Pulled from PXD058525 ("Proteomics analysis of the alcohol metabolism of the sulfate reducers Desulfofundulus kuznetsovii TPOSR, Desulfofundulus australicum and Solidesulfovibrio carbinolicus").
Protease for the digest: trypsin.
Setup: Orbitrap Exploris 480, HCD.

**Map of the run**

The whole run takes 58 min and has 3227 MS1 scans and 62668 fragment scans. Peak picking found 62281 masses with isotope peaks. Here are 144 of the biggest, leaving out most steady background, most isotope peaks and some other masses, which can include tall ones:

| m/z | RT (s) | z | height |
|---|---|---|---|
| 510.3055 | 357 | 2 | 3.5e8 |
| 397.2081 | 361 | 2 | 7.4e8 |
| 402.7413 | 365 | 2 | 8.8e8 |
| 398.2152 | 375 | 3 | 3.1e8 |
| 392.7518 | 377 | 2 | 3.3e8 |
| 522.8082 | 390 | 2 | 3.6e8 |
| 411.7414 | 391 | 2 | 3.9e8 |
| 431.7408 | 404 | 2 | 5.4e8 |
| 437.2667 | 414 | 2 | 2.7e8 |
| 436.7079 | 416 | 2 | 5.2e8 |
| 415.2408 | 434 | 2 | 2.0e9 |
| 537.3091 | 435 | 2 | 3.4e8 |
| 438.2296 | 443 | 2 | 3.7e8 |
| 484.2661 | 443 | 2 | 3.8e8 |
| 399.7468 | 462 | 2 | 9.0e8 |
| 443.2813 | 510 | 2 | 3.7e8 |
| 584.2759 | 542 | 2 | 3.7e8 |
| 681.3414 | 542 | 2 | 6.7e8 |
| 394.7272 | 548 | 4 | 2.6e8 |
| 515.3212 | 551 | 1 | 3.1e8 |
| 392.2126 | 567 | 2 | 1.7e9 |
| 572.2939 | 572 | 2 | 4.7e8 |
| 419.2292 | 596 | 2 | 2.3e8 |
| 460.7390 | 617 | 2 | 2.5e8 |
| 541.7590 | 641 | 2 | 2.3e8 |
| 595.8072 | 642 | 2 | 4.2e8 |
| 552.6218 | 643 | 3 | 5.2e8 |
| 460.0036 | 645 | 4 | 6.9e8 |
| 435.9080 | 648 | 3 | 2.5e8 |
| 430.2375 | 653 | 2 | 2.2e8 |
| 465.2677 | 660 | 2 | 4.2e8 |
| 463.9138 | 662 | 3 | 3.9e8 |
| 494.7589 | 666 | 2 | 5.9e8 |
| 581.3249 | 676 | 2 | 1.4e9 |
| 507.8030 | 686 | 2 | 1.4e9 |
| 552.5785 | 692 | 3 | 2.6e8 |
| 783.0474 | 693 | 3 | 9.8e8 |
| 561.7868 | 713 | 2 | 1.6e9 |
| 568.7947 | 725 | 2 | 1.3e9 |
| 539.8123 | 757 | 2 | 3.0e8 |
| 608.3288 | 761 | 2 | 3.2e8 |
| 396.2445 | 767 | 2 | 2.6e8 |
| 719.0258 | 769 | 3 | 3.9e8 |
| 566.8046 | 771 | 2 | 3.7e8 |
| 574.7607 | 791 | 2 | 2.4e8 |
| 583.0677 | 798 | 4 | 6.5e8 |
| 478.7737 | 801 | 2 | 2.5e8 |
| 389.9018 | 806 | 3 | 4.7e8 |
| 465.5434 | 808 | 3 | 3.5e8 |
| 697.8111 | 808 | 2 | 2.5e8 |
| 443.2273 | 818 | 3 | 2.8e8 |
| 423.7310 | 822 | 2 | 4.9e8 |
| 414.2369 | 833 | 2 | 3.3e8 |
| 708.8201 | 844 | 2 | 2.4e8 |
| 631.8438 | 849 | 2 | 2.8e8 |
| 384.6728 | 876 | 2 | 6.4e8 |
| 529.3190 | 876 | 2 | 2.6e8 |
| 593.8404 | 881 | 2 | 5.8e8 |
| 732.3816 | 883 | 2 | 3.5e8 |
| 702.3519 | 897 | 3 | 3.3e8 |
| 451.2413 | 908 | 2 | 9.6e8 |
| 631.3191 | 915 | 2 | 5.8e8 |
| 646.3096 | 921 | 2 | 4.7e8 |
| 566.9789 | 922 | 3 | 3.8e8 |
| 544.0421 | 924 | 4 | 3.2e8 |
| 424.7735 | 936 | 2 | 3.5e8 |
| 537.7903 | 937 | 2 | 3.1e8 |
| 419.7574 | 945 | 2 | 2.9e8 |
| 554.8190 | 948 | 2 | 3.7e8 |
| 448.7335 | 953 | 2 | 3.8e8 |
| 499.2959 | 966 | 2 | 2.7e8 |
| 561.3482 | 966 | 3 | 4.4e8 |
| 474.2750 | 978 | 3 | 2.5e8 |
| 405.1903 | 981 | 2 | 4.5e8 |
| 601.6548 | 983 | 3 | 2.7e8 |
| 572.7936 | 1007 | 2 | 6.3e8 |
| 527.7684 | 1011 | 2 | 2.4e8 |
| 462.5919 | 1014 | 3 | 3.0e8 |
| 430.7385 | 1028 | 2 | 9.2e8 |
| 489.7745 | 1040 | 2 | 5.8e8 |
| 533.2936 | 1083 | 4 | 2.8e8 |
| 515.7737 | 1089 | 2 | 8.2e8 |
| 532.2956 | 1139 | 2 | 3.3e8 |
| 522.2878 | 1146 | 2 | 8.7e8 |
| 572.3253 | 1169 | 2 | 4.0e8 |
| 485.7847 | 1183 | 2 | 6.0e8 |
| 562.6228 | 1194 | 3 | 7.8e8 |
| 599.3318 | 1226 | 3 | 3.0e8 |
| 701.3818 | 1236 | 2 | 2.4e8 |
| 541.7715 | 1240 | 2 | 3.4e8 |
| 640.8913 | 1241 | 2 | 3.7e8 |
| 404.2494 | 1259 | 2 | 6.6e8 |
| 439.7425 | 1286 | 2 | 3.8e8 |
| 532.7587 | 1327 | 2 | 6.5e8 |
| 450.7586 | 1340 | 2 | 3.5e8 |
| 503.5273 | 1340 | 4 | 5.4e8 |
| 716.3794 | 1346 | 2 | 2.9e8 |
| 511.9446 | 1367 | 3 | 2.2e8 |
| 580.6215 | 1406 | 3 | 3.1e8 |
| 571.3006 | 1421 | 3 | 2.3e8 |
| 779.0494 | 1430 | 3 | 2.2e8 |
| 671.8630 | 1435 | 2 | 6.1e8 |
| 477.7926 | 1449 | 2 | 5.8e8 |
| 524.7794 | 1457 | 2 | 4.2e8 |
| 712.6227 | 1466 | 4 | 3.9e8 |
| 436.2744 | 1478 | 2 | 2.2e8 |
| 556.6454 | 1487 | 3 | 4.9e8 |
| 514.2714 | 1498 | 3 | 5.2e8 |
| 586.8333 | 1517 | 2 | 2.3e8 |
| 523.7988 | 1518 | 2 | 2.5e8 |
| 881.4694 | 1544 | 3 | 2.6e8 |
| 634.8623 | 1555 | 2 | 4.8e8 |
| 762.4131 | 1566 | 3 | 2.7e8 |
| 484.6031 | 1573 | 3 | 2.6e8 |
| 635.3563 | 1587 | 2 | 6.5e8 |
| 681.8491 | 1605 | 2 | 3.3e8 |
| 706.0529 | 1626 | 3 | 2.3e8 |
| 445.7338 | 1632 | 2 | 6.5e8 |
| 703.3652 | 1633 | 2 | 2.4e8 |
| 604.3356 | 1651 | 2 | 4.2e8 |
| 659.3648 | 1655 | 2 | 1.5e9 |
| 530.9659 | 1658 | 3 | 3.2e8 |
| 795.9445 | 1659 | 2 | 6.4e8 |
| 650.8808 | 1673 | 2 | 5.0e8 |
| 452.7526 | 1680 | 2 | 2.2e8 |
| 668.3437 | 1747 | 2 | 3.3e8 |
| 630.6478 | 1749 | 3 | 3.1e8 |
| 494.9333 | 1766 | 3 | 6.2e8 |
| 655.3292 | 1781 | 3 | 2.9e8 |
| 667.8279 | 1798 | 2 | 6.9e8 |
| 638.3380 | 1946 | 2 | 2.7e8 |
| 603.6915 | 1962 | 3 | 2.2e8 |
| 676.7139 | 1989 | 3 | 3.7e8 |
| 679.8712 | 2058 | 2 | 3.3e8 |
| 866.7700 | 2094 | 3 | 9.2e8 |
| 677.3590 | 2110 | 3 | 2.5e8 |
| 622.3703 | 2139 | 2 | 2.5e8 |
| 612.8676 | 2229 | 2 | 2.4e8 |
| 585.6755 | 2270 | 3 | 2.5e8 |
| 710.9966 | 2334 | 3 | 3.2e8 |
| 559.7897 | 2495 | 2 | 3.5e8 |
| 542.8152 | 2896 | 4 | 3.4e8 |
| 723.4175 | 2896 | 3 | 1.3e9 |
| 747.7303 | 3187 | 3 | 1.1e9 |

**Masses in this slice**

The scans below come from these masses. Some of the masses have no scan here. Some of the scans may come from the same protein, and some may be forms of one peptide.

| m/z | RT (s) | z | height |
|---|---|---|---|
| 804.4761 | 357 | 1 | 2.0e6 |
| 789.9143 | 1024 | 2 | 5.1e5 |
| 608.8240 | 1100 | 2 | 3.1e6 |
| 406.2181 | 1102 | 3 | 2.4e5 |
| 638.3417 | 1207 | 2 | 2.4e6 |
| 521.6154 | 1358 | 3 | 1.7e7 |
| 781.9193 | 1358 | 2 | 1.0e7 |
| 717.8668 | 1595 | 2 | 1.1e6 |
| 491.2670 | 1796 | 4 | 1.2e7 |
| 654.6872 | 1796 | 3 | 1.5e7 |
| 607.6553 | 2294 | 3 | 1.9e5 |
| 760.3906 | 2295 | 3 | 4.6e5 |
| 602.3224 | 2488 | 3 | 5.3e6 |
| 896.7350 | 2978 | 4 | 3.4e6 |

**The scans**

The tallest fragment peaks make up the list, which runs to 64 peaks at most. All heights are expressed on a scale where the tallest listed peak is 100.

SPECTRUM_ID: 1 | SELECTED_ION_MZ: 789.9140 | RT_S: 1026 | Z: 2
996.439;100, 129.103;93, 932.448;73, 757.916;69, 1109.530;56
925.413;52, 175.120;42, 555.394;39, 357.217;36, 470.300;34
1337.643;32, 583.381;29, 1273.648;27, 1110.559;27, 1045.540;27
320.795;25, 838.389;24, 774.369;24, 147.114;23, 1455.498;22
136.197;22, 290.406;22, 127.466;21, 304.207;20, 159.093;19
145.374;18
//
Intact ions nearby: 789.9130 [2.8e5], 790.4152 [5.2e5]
Fragment annotation: y1 at 175.120 | b3 at 357.217 | b4 at 470.300 | b5 at 583.381 | precursor-CH4SO++ at 757.916 | y8 at 838.389 | y9 at 925.413 | y10-CH4SO at 932.448 | y10 at 996.439 | y11-CH4SO at 1045.540 | y11 at 1109.530 | y13-CH4SO at 1273.648 | y13 at 1337.643
Proposed peptide: KIDIIASGM(ox)SATAER, firm, 99%
From: Amino acid ABC transporter substrate-binding protein (C3Y92_06655, A0A4P6HIF3, Solidesulfovibrio carbinolicus)

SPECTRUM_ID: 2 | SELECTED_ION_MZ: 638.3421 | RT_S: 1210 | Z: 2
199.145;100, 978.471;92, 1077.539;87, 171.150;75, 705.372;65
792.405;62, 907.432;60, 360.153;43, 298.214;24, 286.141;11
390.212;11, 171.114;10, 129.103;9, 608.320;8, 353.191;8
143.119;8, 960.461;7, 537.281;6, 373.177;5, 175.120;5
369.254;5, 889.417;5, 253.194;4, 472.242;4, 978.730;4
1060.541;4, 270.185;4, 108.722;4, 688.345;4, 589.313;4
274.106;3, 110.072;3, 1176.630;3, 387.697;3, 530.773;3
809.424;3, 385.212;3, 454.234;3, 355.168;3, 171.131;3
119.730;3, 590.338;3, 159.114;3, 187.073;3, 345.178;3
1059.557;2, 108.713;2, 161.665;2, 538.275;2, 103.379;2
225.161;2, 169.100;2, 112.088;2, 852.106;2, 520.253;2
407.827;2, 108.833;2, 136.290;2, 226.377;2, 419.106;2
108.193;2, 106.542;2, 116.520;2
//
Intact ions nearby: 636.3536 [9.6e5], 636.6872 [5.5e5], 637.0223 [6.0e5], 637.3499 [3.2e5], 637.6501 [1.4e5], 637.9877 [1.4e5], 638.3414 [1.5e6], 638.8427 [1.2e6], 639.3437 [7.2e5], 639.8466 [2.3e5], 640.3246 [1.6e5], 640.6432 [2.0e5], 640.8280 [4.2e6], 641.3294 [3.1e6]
Fragment annotation: Imm-R-NH3 at 112.088 | internal VA-CO at 143.119 | internal PA at 169.100 | internal VA at 171.114 | a2 at 171.150 | y1 at 175.120 | internal AD at 187.073 | b2 at 199.145 | internal VVA at 270.185 | internal ADS at 274.106 | internal VAD at 286.141 | b3 at 298.214 | y7++ at 353.191 | b4 at 369.254 | internal VADS at 373.177 | internal VVAD at 385.212 | y8-H2O++ at 387.697 | y4 at 390.212 | y5-NH3 at 520.253 | y5 at 537.281 | y6 at 608.320 | y7-NH3 at 688.345 | y7 at 705.372 | y8 at 792.405 | y9-H2O at 889.417 | y9 at 907.432 | y10-H2O at 960.461 | y10 at 978.471 | y11 at 1077.539
Proposed peptide: VVVADSPAFGTGR, firm, 99%
From: DUF362 domain-containing protein (C3Y92_11340, A0A4V0YQX1, Solidesulfovibrio carbinolicus)

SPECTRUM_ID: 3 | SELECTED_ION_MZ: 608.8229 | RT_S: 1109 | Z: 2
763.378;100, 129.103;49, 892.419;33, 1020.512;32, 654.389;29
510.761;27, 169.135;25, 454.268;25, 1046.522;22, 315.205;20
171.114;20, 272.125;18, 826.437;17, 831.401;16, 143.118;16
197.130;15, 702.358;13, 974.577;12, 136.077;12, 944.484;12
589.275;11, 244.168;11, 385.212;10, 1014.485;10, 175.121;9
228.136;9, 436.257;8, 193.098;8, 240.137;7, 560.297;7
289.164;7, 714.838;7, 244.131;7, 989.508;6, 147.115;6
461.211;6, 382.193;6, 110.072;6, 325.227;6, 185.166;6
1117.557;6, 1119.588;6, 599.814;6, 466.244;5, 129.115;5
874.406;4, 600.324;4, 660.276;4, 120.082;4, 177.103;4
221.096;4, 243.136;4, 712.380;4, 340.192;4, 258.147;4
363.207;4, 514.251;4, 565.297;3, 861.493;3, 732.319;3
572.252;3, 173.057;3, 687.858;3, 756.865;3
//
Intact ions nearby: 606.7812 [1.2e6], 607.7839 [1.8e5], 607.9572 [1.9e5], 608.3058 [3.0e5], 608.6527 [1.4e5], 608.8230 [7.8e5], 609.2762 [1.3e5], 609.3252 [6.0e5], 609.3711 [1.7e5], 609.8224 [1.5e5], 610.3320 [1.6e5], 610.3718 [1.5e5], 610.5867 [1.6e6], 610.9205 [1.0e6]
Fragment annotation: y1-H2O at 129.103 | Imm-Y at 136.077 | a2 at 143.118 | y1 at 147.115 | b2 at 171.114 | b3 at 228.136 | y3 at 315.205 | internal PEL at 340.192 | y7++ at 385.212 | precursor-H2O++ at 599.814 | y6 at 654.389 | y8 at 826.437 | y9 at 989.508 | y10 at 1046.522 | y11 at 1117.557
Proposed peptide: VAGYGDPELPAK, good, 90%
From: DUF362 domain-containing protein (C3Y92_11340, A0A4V0YQX1, Solidesulfovibrio carbinolicus)

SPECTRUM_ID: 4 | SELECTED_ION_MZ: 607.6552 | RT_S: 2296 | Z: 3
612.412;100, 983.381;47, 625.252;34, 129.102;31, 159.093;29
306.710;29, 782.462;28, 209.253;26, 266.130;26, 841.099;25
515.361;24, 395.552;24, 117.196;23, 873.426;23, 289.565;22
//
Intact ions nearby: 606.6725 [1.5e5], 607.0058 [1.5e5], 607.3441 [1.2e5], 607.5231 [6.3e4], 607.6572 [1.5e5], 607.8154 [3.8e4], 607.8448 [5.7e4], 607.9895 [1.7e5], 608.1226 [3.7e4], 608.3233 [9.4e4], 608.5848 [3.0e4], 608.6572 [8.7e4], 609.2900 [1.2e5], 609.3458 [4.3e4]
Fragment annotation: y1-H2O at 129.102 | Imm-W at 159.093 | b2 at 266.130 | y6++ at 306.710 | y5 at 515.361 | y6 at 612.412 | b5 at 625.252 | b8 at 983.381
Proposed peptide: HQPM(ox)DWDGIIPALLAK, good, 90%
From: Amino acid ABC transporter substrate-binding protein (C3Y92_06655, A0A4P6HIF3, Solidesulfovibrio carbinolicus)

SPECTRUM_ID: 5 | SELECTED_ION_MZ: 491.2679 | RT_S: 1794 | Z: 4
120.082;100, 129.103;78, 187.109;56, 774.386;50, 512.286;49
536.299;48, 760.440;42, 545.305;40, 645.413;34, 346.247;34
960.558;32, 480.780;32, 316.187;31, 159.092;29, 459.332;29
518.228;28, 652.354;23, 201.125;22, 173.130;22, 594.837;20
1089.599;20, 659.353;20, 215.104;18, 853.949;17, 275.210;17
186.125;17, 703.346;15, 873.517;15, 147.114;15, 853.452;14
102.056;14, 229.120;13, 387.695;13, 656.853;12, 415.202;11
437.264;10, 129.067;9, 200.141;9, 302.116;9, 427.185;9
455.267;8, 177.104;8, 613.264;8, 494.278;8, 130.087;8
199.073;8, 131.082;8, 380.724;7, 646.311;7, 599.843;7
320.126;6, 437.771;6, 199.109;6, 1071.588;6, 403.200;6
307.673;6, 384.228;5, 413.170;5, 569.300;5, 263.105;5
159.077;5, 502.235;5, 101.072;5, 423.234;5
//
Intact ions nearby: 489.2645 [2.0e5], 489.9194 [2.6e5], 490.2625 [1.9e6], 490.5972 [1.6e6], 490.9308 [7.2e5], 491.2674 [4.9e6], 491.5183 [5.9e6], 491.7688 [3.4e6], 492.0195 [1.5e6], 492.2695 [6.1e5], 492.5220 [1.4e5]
Fragment annotation: a2 at 101.072 | Imm-E at 102.056 | Imm-F at 120.082 | b2 at 129.067 | y1-H2O at 129.103 | y1-NH3 at 130.087 | internal TG-CO at 131.082 | y1 at 147.114 | internal TG at 159.077 | Imm-W at 159.092 | internal SL-CO at 173.130 | internal GK at 186.125 | internal DV-CO at 187.109 | internal PT at 199.109 | internal AK at 200.141 | internal SL at 201.125 | internal DV at 215.104 | internal VE at 229.120 | internal FD at 263.105 | y2 at 275.210 | internal DW at 302.116 | internal GFD at 320.126 | y3 at 346.247 | y6++ at 380.724 | internal GKPT at 384.228 | b8++ at 387.695 | internal PTGF at 403.200 | internal LDW at 415.202 | y7++ at 437.264 | b5 at 455.267 | y4 at 459.332 | y8++ at 480.780 | b6-H2O at 494.278 | internal SLDW at 502.235 | b6 at 512.286 | internal PTGFD at 518.228 | y9-H2O++ at 536.299 | y9++ at 545.305 | y15+++ at 569.300 | y10++ at 594.837 | y5 at 645.413 | y11++ at 652.354 | b7 at 659.353 | y6 at 760.440 | b8 at 774.386 | y15++ at 853.452 | y15++ isotope at 853.949 | y7 at 873.517 | y8 at 960.558 | y9-H2O at 1071.588 | y9 at 1089.599
Proposed peptide: AGKPTGFDVESLDWIAKK, firm, 99%
From: Amino acid ABC transporter substrate-binding protein (C3Y92_06655, A0A4P6HIF3, Solidesulfovibrio carbinolicus)

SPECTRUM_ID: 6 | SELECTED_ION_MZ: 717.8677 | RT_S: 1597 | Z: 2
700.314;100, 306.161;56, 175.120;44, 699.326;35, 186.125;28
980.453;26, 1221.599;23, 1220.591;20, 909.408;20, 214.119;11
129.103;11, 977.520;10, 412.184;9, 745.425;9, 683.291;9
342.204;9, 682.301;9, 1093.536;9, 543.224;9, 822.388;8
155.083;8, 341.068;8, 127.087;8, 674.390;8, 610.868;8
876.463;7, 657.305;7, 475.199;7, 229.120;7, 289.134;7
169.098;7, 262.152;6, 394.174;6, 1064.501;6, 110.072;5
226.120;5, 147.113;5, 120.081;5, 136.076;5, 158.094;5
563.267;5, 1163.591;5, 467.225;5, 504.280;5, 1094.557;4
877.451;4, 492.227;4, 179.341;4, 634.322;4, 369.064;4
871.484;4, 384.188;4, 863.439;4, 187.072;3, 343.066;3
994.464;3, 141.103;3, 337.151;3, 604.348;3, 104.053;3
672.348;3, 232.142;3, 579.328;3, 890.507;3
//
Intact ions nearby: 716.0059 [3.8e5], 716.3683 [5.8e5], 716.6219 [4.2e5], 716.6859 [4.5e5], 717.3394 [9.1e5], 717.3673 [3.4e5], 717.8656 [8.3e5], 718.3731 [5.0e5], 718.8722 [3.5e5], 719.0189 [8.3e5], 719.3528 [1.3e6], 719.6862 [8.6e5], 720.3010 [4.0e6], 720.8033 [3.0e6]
Fragment annotation: Imm-M at 104.053 | y1-NH3 at 158.094 | y1 at 175.120 | b2 at 229.120 | b3 at 342.204 | y6 at 634.322 | y8 at 822.388 | y9 at 909.408 | y10 at 980.453 | y11 at 1093.536
Proposed peptide: IDIIASGMSATAER, good, 90%
From: Amino acid ABC transporter substrate-binding protein (C3Y92_06655, A0A4P6HIF3, Solidesulfovibrio carbinolicus)

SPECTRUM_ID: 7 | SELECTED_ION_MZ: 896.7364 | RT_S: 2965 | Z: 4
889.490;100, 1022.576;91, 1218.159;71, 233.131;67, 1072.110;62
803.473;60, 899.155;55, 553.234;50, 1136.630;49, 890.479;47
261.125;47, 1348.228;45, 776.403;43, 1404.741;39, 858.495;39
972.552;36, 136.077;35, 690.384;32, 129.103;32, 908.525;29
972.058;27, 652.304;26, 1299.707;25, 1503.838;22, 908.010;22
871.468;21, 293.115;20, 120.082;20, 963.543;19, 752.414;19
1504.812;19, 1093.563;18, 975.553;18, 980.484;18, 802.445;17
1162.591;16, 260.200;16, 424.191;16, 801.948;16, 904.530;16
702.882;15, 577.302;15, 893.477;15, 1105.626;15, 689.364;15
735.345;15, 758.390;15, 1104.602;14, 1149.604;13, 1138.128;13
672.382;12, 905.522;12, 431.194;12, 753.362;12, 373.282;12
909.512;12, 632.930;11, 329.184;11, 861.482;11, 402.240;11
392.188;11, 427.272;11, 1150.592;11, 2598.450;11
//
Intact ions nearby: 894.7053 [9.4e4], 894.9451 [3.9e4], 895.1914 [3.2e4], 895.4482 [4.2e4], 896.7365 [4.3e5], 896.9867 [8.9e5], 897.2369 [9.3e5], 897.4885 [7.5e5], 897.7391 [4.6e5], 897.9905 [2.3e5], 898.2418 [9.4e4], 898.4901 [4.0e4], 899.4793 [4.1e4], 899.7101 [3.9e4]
Fragment annotation: Imm-F at 120.082 | y1-H2O at 129.103 | Imm-Y at 136.077 | internal PY-CO at 233.131 | y2 at 260.200 | internal PY at 261.125 | internal YE at 293.115 | internal VTQ at 329.184 | y3 at 373.282 | internal YEV at 392.188 | y7++ at 402.240 | internal PYY at 424.191 | b4 at 427.272 | internal PFAD at 431.194 | internal PYYE at 553.234 | internal PYYEV at 652.304 | b6 at 689.364 | y13++ at 702.882 | y14++ at 752.414 | b7-H2O at 758.390 | b7 at 776.403 | y15++ at 801.948 | y15++ isotope at 802.445 | y7 at 803.473 | y16++ at 858.495 | b8-H2O at 871.468 | b8 at 889.490 | y24+++ at 899.155 | y8 at 904.530 | y17++ at 908.010 | y18-NH3++ at 963.543 | y18++ at 972.058 | y18++ isotope at 972.552 | y9 at 975.553 | y19++ at 1022.576 | y20++ at 1072.110 | y10 at 1104.602 | y21++ at 1136.630 | b10 at 1149.604 | y22++ at 1218.159 | y23++ at 1299.707 | y24++ at 1348.228 | y13 at 1404.741 | y14 at 1503.838
Proposed peptide: AQKVDFSIPYYEVTQVLVVGDKEATPFADILK, firm, 99%
From: Amino acid ABC transporter substrate-binding protein (C3Y92_06655, A0A4P6HIF3, Solidesulfovibrio carbinolicus)

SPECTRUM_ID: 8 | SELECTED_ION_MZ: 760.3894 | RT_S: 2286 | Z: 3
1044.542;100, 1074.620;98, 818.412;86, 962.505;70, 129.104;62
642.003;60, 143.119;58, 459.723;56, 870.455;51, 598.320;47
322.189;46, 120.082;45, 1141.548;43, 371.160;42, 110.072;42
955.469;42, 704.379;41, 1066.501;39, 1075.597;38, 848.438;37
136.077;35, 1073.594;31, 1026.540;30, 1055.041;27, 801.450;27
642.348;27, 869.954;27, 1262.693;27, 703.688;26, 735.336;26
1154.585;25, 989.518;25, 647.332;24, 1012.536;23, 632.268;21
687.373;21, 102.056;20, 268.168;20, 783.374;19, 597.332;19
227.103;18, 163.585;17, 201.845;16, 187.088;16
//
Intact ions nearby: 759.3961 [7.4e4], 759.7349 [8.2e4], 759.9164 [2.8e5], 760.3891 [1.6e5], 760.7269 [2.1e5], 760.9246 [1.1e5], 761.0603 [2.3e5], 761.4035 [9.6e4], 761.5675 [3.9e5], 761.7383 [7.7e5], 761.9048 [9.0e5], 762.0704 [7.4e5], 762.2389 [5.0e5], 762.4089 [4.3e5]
Fragment annotation: Imm-E at 102.056 | Imm-H at 110.072 | Imm-F at 120.082 | a2 at 143.119 | b3 at 268.168 | y2 at 322.189 | internal PGTD at 371.160 | y19+++ at 703.688 | y6 at 735.336 | y7 at 848.438 | y15++ at 869.954 | y15++ isotope at 870.455 | y9-H2O at 1026.540 | y9 at 1044.542 | y19++ at 1055.041
Proposed peptide: GLPGTDPAELHFPVLSPNDFR, good, 90%
From: DUF362 domain-containing protein (C3Y92_11340, A0A4V0YQX1, Solidesulfovibrio carbinolicus)

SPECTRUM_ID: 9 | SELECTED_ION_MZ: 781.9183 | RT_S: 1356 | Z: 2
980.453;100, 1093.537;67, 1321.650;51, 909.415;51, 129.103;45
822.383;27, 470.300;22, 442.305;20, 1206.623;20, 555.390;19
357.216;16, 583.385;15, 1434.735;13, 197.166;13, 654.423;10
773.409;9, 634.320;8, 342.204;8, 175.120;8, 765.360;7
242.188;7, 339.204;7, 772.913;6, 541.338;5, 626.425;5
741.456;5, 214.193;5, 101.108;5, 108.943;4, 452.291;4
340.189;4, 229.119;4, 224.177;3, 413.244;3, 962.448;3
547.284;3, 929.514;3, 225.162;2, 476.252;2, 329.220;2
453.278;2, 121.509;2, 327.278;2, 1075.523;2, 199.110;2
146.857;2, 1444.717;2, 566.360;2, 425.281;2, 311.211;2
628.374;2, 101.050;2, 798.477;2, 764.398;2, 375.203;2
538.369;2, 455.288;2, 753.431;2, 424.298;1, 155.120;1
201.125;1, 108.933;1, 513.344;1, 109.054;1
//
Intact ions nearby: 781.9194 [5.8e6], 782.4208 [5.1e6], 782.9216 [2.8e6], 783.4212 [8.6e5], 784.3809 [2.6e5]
Compared with scan 1, this peptide measures about 15.99 Da lighter. The peaks in common include that scan's b3, b4, b5 and y1. Shifted by that mass: scan 1's y8 to 822.383, y9 to 909.415, y10 to 980.453, y11 to 1093.537, y13 to 1321.650.
Fragment annotation: a1 at 101.108 | y1 at 175.120 | internal ID-CO at 201.125 | a2 at 214.193 | b2-H2O at 224.177 | b2-NH3 at 225.162 | internal ID at 229.119 | b2 at 242.188 | a3 at 329.220 | b3-H2O at 339.204 | b3-NH3 at 340.189 | internal IDI at 342.204 | b3 at 357.216 | y3 at 375.203 | internal DIIA at 413.244 | a4 at 442.305 | b4-H2O at 452.291 | b4-NH3 at 453.278 | internal IDII at 455.288 | b4 at 470.300 | y4 at 476.252 | y5 at 547.284 | a5 at 555.390 | b5-NH3 at 566.360 | b5 at 583.385 | a6 at 626.425 | y6 at 634.320 | b6 at 654.423 | b7 at 741.456 | y7 at 765.360 | precursor-H2O++ at 772.913 | precursor-NH3++ at 773.409 | b8 at 798.477 | y8 at 822.383 | y9 at 909.415 | b9 at 929.514 | y10-H2O at 962.448 | y10 at 980.453 | y11-H2O at 1075.523 | y11 at 1093.537 | y12 at 1206.623 | y13 at 1321.650 | y14 at 1434.735
Proposed peptide: KIDIIASGMSATAER, firm, 99%
From: Amino acid ABC transporter substrate-binding protein (C3Y92_06655, A0A4P6HIF3, Solidesulfovibrio carbinolicus)

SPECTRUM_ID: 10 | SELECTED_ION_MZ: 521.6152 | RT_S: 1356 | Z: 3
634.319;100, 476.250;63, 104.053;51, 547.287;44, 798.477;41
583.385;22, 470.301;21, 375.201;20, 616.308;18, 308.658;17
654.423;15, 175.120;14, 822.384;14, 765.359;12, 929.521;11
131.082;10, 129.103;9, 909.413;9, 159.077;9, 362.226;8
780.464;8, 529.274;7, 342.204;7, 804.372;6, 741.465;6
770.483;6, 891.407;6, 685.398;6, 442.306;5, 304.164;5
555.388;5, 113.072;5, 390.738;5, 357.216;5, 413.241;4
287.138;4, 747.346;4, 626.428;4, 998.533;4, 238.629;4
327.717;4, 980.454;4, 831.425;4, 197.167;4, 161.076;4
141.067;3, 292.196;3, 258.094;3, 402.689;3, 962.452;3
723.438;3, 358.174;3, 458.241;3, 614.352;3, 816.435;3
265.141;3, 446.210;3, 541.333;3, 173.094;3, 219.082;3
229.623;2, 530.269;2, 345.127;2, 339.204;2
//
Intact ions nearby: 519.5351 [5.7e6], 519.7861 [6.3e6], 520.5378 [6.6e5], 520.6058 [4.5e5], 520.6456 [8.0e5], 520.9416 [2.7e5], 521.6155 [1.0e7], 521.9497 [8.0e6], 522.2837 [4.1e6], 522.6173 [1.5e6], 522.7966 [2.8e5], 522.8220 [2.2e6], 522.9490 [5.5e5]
Same neutral mass as scan 9, in a different charge state and at about the same time. The peaks in common include that scan's y3, y4, y5, y6, y7, y8, y9 and y10.
Fragment annotation: Imm-M at 104.053 | internal AS-CO at 131.082 | internal AS-H2O at 141.067 | internal AS at 159.077 | internal AT at 173.094 | y1 at 175.120 | internal MS at 219.082 | y4-H2O++ at 229.623 | y4++ at 238.629 | y5-H2O++ at 265.141 | y2-NH3 at 287.138 | b5++ at 292.196 | y2 at 304.164 | y6-H2O++ at 308.658 | b6++ at 327.717 | b3-H2O at 339.204 | internal IDI at 342.204 | b3 at 357.216 | y3-NH3 at 358.174 | b7-H2O++ at 362.226 | y3 at 375.201 | b8-H2O++ at 390.738 | y8-H2O++ at 402.689 | internal DIIA at 413.241 | a4 at 442.306 | y9-H2O++ at 446.210 | y4-H2O at 458.241 | b4 at 470.301 | y4 at 476.250 | y5-H2O at 529.274 | y5 at 547.287 | a5 at 555.388 | b5 at 583.385 | y6-H2O at 616.308 | a6 at 626.428 | y6 at 634.319 | b6 at 654.423 | b7-H2O at 723.438 | y7-H2O at 747.346 | y7 at 765.359 | a8 at 770.483 | b8-H2O at 780.464 | b8 at 798.477 | y8-H2O at 804.372 | y8 at 822.384 | y9-H2O at 891.407 | y9 at 909.413 | b9 at 929.521 | y10 at 980.454 | b10-H2O at 998.533
Proposed peptide: KIDIIASGMSATAER, firm, 99%
From: Amino acid ABC transporter substrate-binding protein (C3Y92_06655, A0A4P6HIF3, Solidesulfovibrio carbinolicus)

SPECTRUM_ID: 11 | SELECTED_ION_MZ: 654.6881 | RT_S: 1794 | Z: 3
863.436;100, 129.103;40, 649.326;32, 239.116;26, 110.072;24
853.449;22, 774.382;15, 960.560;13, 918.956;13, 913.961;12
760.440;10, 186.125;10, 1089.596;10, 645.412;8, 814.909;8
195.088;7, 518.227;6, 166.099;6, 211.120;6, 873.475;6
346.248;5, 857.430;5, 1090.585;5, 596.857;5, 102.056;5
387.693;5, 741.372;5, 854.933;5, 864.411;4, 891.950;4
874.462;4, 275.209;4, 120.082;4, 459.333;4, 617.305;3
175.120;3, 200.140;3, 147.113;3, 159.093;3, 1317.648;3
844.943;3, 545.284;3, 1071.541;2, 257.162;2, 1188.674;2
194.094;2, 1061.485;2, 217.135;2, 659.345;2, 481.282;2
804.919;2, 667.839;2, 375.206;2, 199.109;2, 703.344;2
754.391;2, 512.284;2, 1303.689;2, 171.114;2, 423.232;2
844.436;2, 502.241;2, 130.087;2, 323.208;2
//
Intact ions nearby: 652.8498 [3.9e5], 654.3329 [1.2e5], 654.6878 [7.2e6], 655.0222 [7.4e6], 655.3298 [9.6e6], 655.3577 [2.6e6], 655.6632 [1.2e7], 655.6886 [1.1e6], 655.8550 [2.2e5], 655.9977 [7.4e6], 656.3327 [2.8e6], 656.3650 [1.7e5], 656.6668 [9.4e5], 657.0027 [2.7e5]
The same neutral mass as scan 5, at another charge and at about the same time. Shared peaks include scan 5's y2, y3, y4, y5, y6, y8, y9 and y15++.
Fragment annotation: Imm-E at 102.056 | Imm-F at 120.082 | y1-H2O at 129.103 | y1-NH3 at 130.087 | y1 at 147.113 | Imm-W at 159.093 | b3 at 257.162 | y2 at 275.209 | y5++ at 323.208 | y3 at 346.248 | b8++ at 387.693 | y4 at 459.333 | b6 at 512.284 | internal PTGFD at 518.227 | y5 at 645.412 | b7 at 659.345 | y13++ at 754.391 | y6 at 760.440 | b8 at 774.382 | y14++ at 804.919 | b16++ at 844.436 | y15-NH3++ at 844.943 | y15++ at 853.449 | y8 at 960.560 | y9 at 1089.596 | y10 at 1188.674 | y11 at 1303.689 | b13 at 1317.648
Proposed peptide: AGKPTGFDVESLDWIAKK, firm, 99%
From: Amino acid ABC transporter substrate-binding protein (C3Y92_06655, A0A4P6HIF3, Solidesulfovibrio carbinolicus)

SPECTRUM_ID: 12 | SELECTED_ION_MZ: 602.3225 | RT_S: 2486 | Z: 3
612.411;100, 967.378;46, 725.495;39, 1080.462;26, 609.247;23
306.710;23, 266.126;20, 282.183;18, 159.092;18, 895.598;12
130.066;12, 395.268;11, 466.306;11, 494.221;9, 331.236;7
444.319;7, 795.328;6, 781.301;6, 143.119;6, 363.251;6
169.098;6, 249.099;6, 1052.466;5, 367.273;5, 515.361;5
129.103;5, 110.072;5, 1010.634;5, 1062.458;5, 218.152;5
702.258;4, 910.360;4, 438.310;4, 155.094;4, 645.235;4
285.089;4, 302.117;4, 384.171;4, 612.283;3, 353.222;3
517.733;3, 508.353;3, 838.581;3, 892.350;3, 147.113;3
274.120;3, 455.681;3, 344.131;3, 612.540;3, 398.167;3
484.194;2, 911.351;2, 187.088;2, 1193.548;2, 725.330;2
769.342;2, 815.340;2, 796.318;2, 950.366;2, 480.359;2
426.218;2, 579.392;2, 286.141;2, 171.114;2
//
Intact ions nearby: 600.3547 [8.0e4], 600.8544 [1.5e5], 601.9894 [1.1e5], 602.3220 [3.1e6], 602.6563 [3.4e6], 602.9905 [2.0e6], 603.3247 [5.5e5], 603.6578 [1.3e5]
Relative to scan 4, this peptide measures about 16.00 Da lighter. Recurring here: that scan's b2, y5, y6 and y6++. Shifted by that mass: scan 4's b5 to 609.247, b8 to 967.378.
Fragment annotation: Imm-H at 110.072 | y1-H2O at 129.103 | internal GI-CO at 143.119 | y1 at 147.113 | Imm-W at 159.092 | internal PA at 169.098 | internal GI at 171.114 | y2 at 218.152 | b2-NH3 at 249.099 | b2 at 266.126 | internal DW-CO at 274.120 | internal IPA at 282.183 | internal DGI at 286.141 | internal DW at 302.117 | y6++ at 306.710 | y3 at 331.236 | internal PMD at 344.131 | y7++ at 363.251 | internal IIPA at 395.268 | b6++ at 398.167 | y4 at 444.319 | b7++ at 455.681 | internal PALLA at 466.306 | b8++ at 484.194 | b4 at 494.221 | y5 at 515.361 | b5 at 609.247 | y6 at 612.411 | internal PMDWD at 645.235 | internal PMDWDG at 702.258 | y7 at 725.495 | b6 at 795.328 | y8 at 838.581 | b7-H2O at 892.350 | y9 at 895.598 | b7 at 910.360 | b8 at 967.378 | y10 at 1010.634 | a9 at 1052.466 | b9-H2O at 1062.458 | b9 at 1080.462 | b10 at 1193.548
Proposed peptide: HQPMDWDGIIPALLAK, firm, 99%
From: Amino acid ABC transporter substrate-binding protein (C3Y92_06655, A0A4P6HIF3, Solidesulfovibrio carbinolicus)

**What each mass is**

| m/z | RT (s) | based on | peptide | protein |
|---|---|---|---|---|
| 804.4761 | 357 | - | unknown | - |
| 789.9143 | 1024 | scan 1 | KIDIIASGM(ox)SATAER | Amino acid ABC transporter substrate-binding protein (A0A4P6HIF3) |
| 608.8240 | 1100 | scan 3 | VAGYGDPELPAK | DUF362 domain-containing protein (A0A4V0YQX1) |
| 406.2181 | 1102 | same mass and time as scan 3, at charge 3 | VAGYGDPELPAK | DUF362 domain-containing protein (A0A4V0YQX1) |
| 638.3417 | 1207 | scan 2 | VVVADSPAFGTGR | DUF362 domain-containing protein (A0A4V0YQX1) |
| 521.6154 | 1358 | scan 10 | KIDIIASGMSATAER | Amino acid ABC transporter substrate-binding protein (A0A4P6HIF3) |
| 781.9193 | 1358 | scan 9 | KIDIIASGMSATAER | Amino acid ABC transporter substrate-binding protein (A0A4P6HIF3) |
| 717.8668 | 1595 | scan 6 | IDIIASGMSATAER | Amino acid ABC transporter substrate-binding protein (A0A4P6HIF3) |
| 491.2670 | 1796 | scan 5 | AGKPTGFDVESLDWIAKK | Amino acid ABC transporter substrate-binding protein (A0A4P6HIF3) |
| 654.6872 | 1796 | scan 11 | AGKPTGFDVESLDWIAKK | Amino acid ABC transporter substrate-binding protein (A0A4P6HIF3) |
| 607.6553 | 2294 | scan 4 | HQPM(ox)DWDGIIPALLAK | Amino acid ABC transporter substrate-binding protein (A0A4P6HIF3) |
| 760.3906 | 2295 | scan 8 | GLPGTDPAELHFPVLSPNDFR | DUF362 domain-containing protein (A0A4V0YQX1) |
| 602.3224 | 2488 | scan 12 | HQPMDWDGIIPALLAK | Amino acid ABC transporter substrate-binding protein (A0A4P6HIF3) |
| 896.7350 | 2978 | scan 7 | AQKVDFSIPYYEVTQVLVVGDKEATPFADILK | Amino acid ABC transporter substrate-binding protein (A0A4P6HIF3) |

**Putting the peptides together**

- Scans 1, 4, 5, 6, 7, 9, 10, 11 and 12: 5 peptides of Amino acid ABC transporter substrate-binding protein (C3Y92_06655, A0A4P6HIF3, Solidesulfovibrio carbinolicus). These scans cover residues 47-64 and 71-133 of its 250 residues.
- Scans 2, 3 and 8: 3 peptides of DUF362 domain-containing protein (C3Y92_11340, A0A4V0YQX1, Solidesulfovibrio carbinolicus). These scans cover residues 10-21, 75-87 and 253-273 of its 309 residues.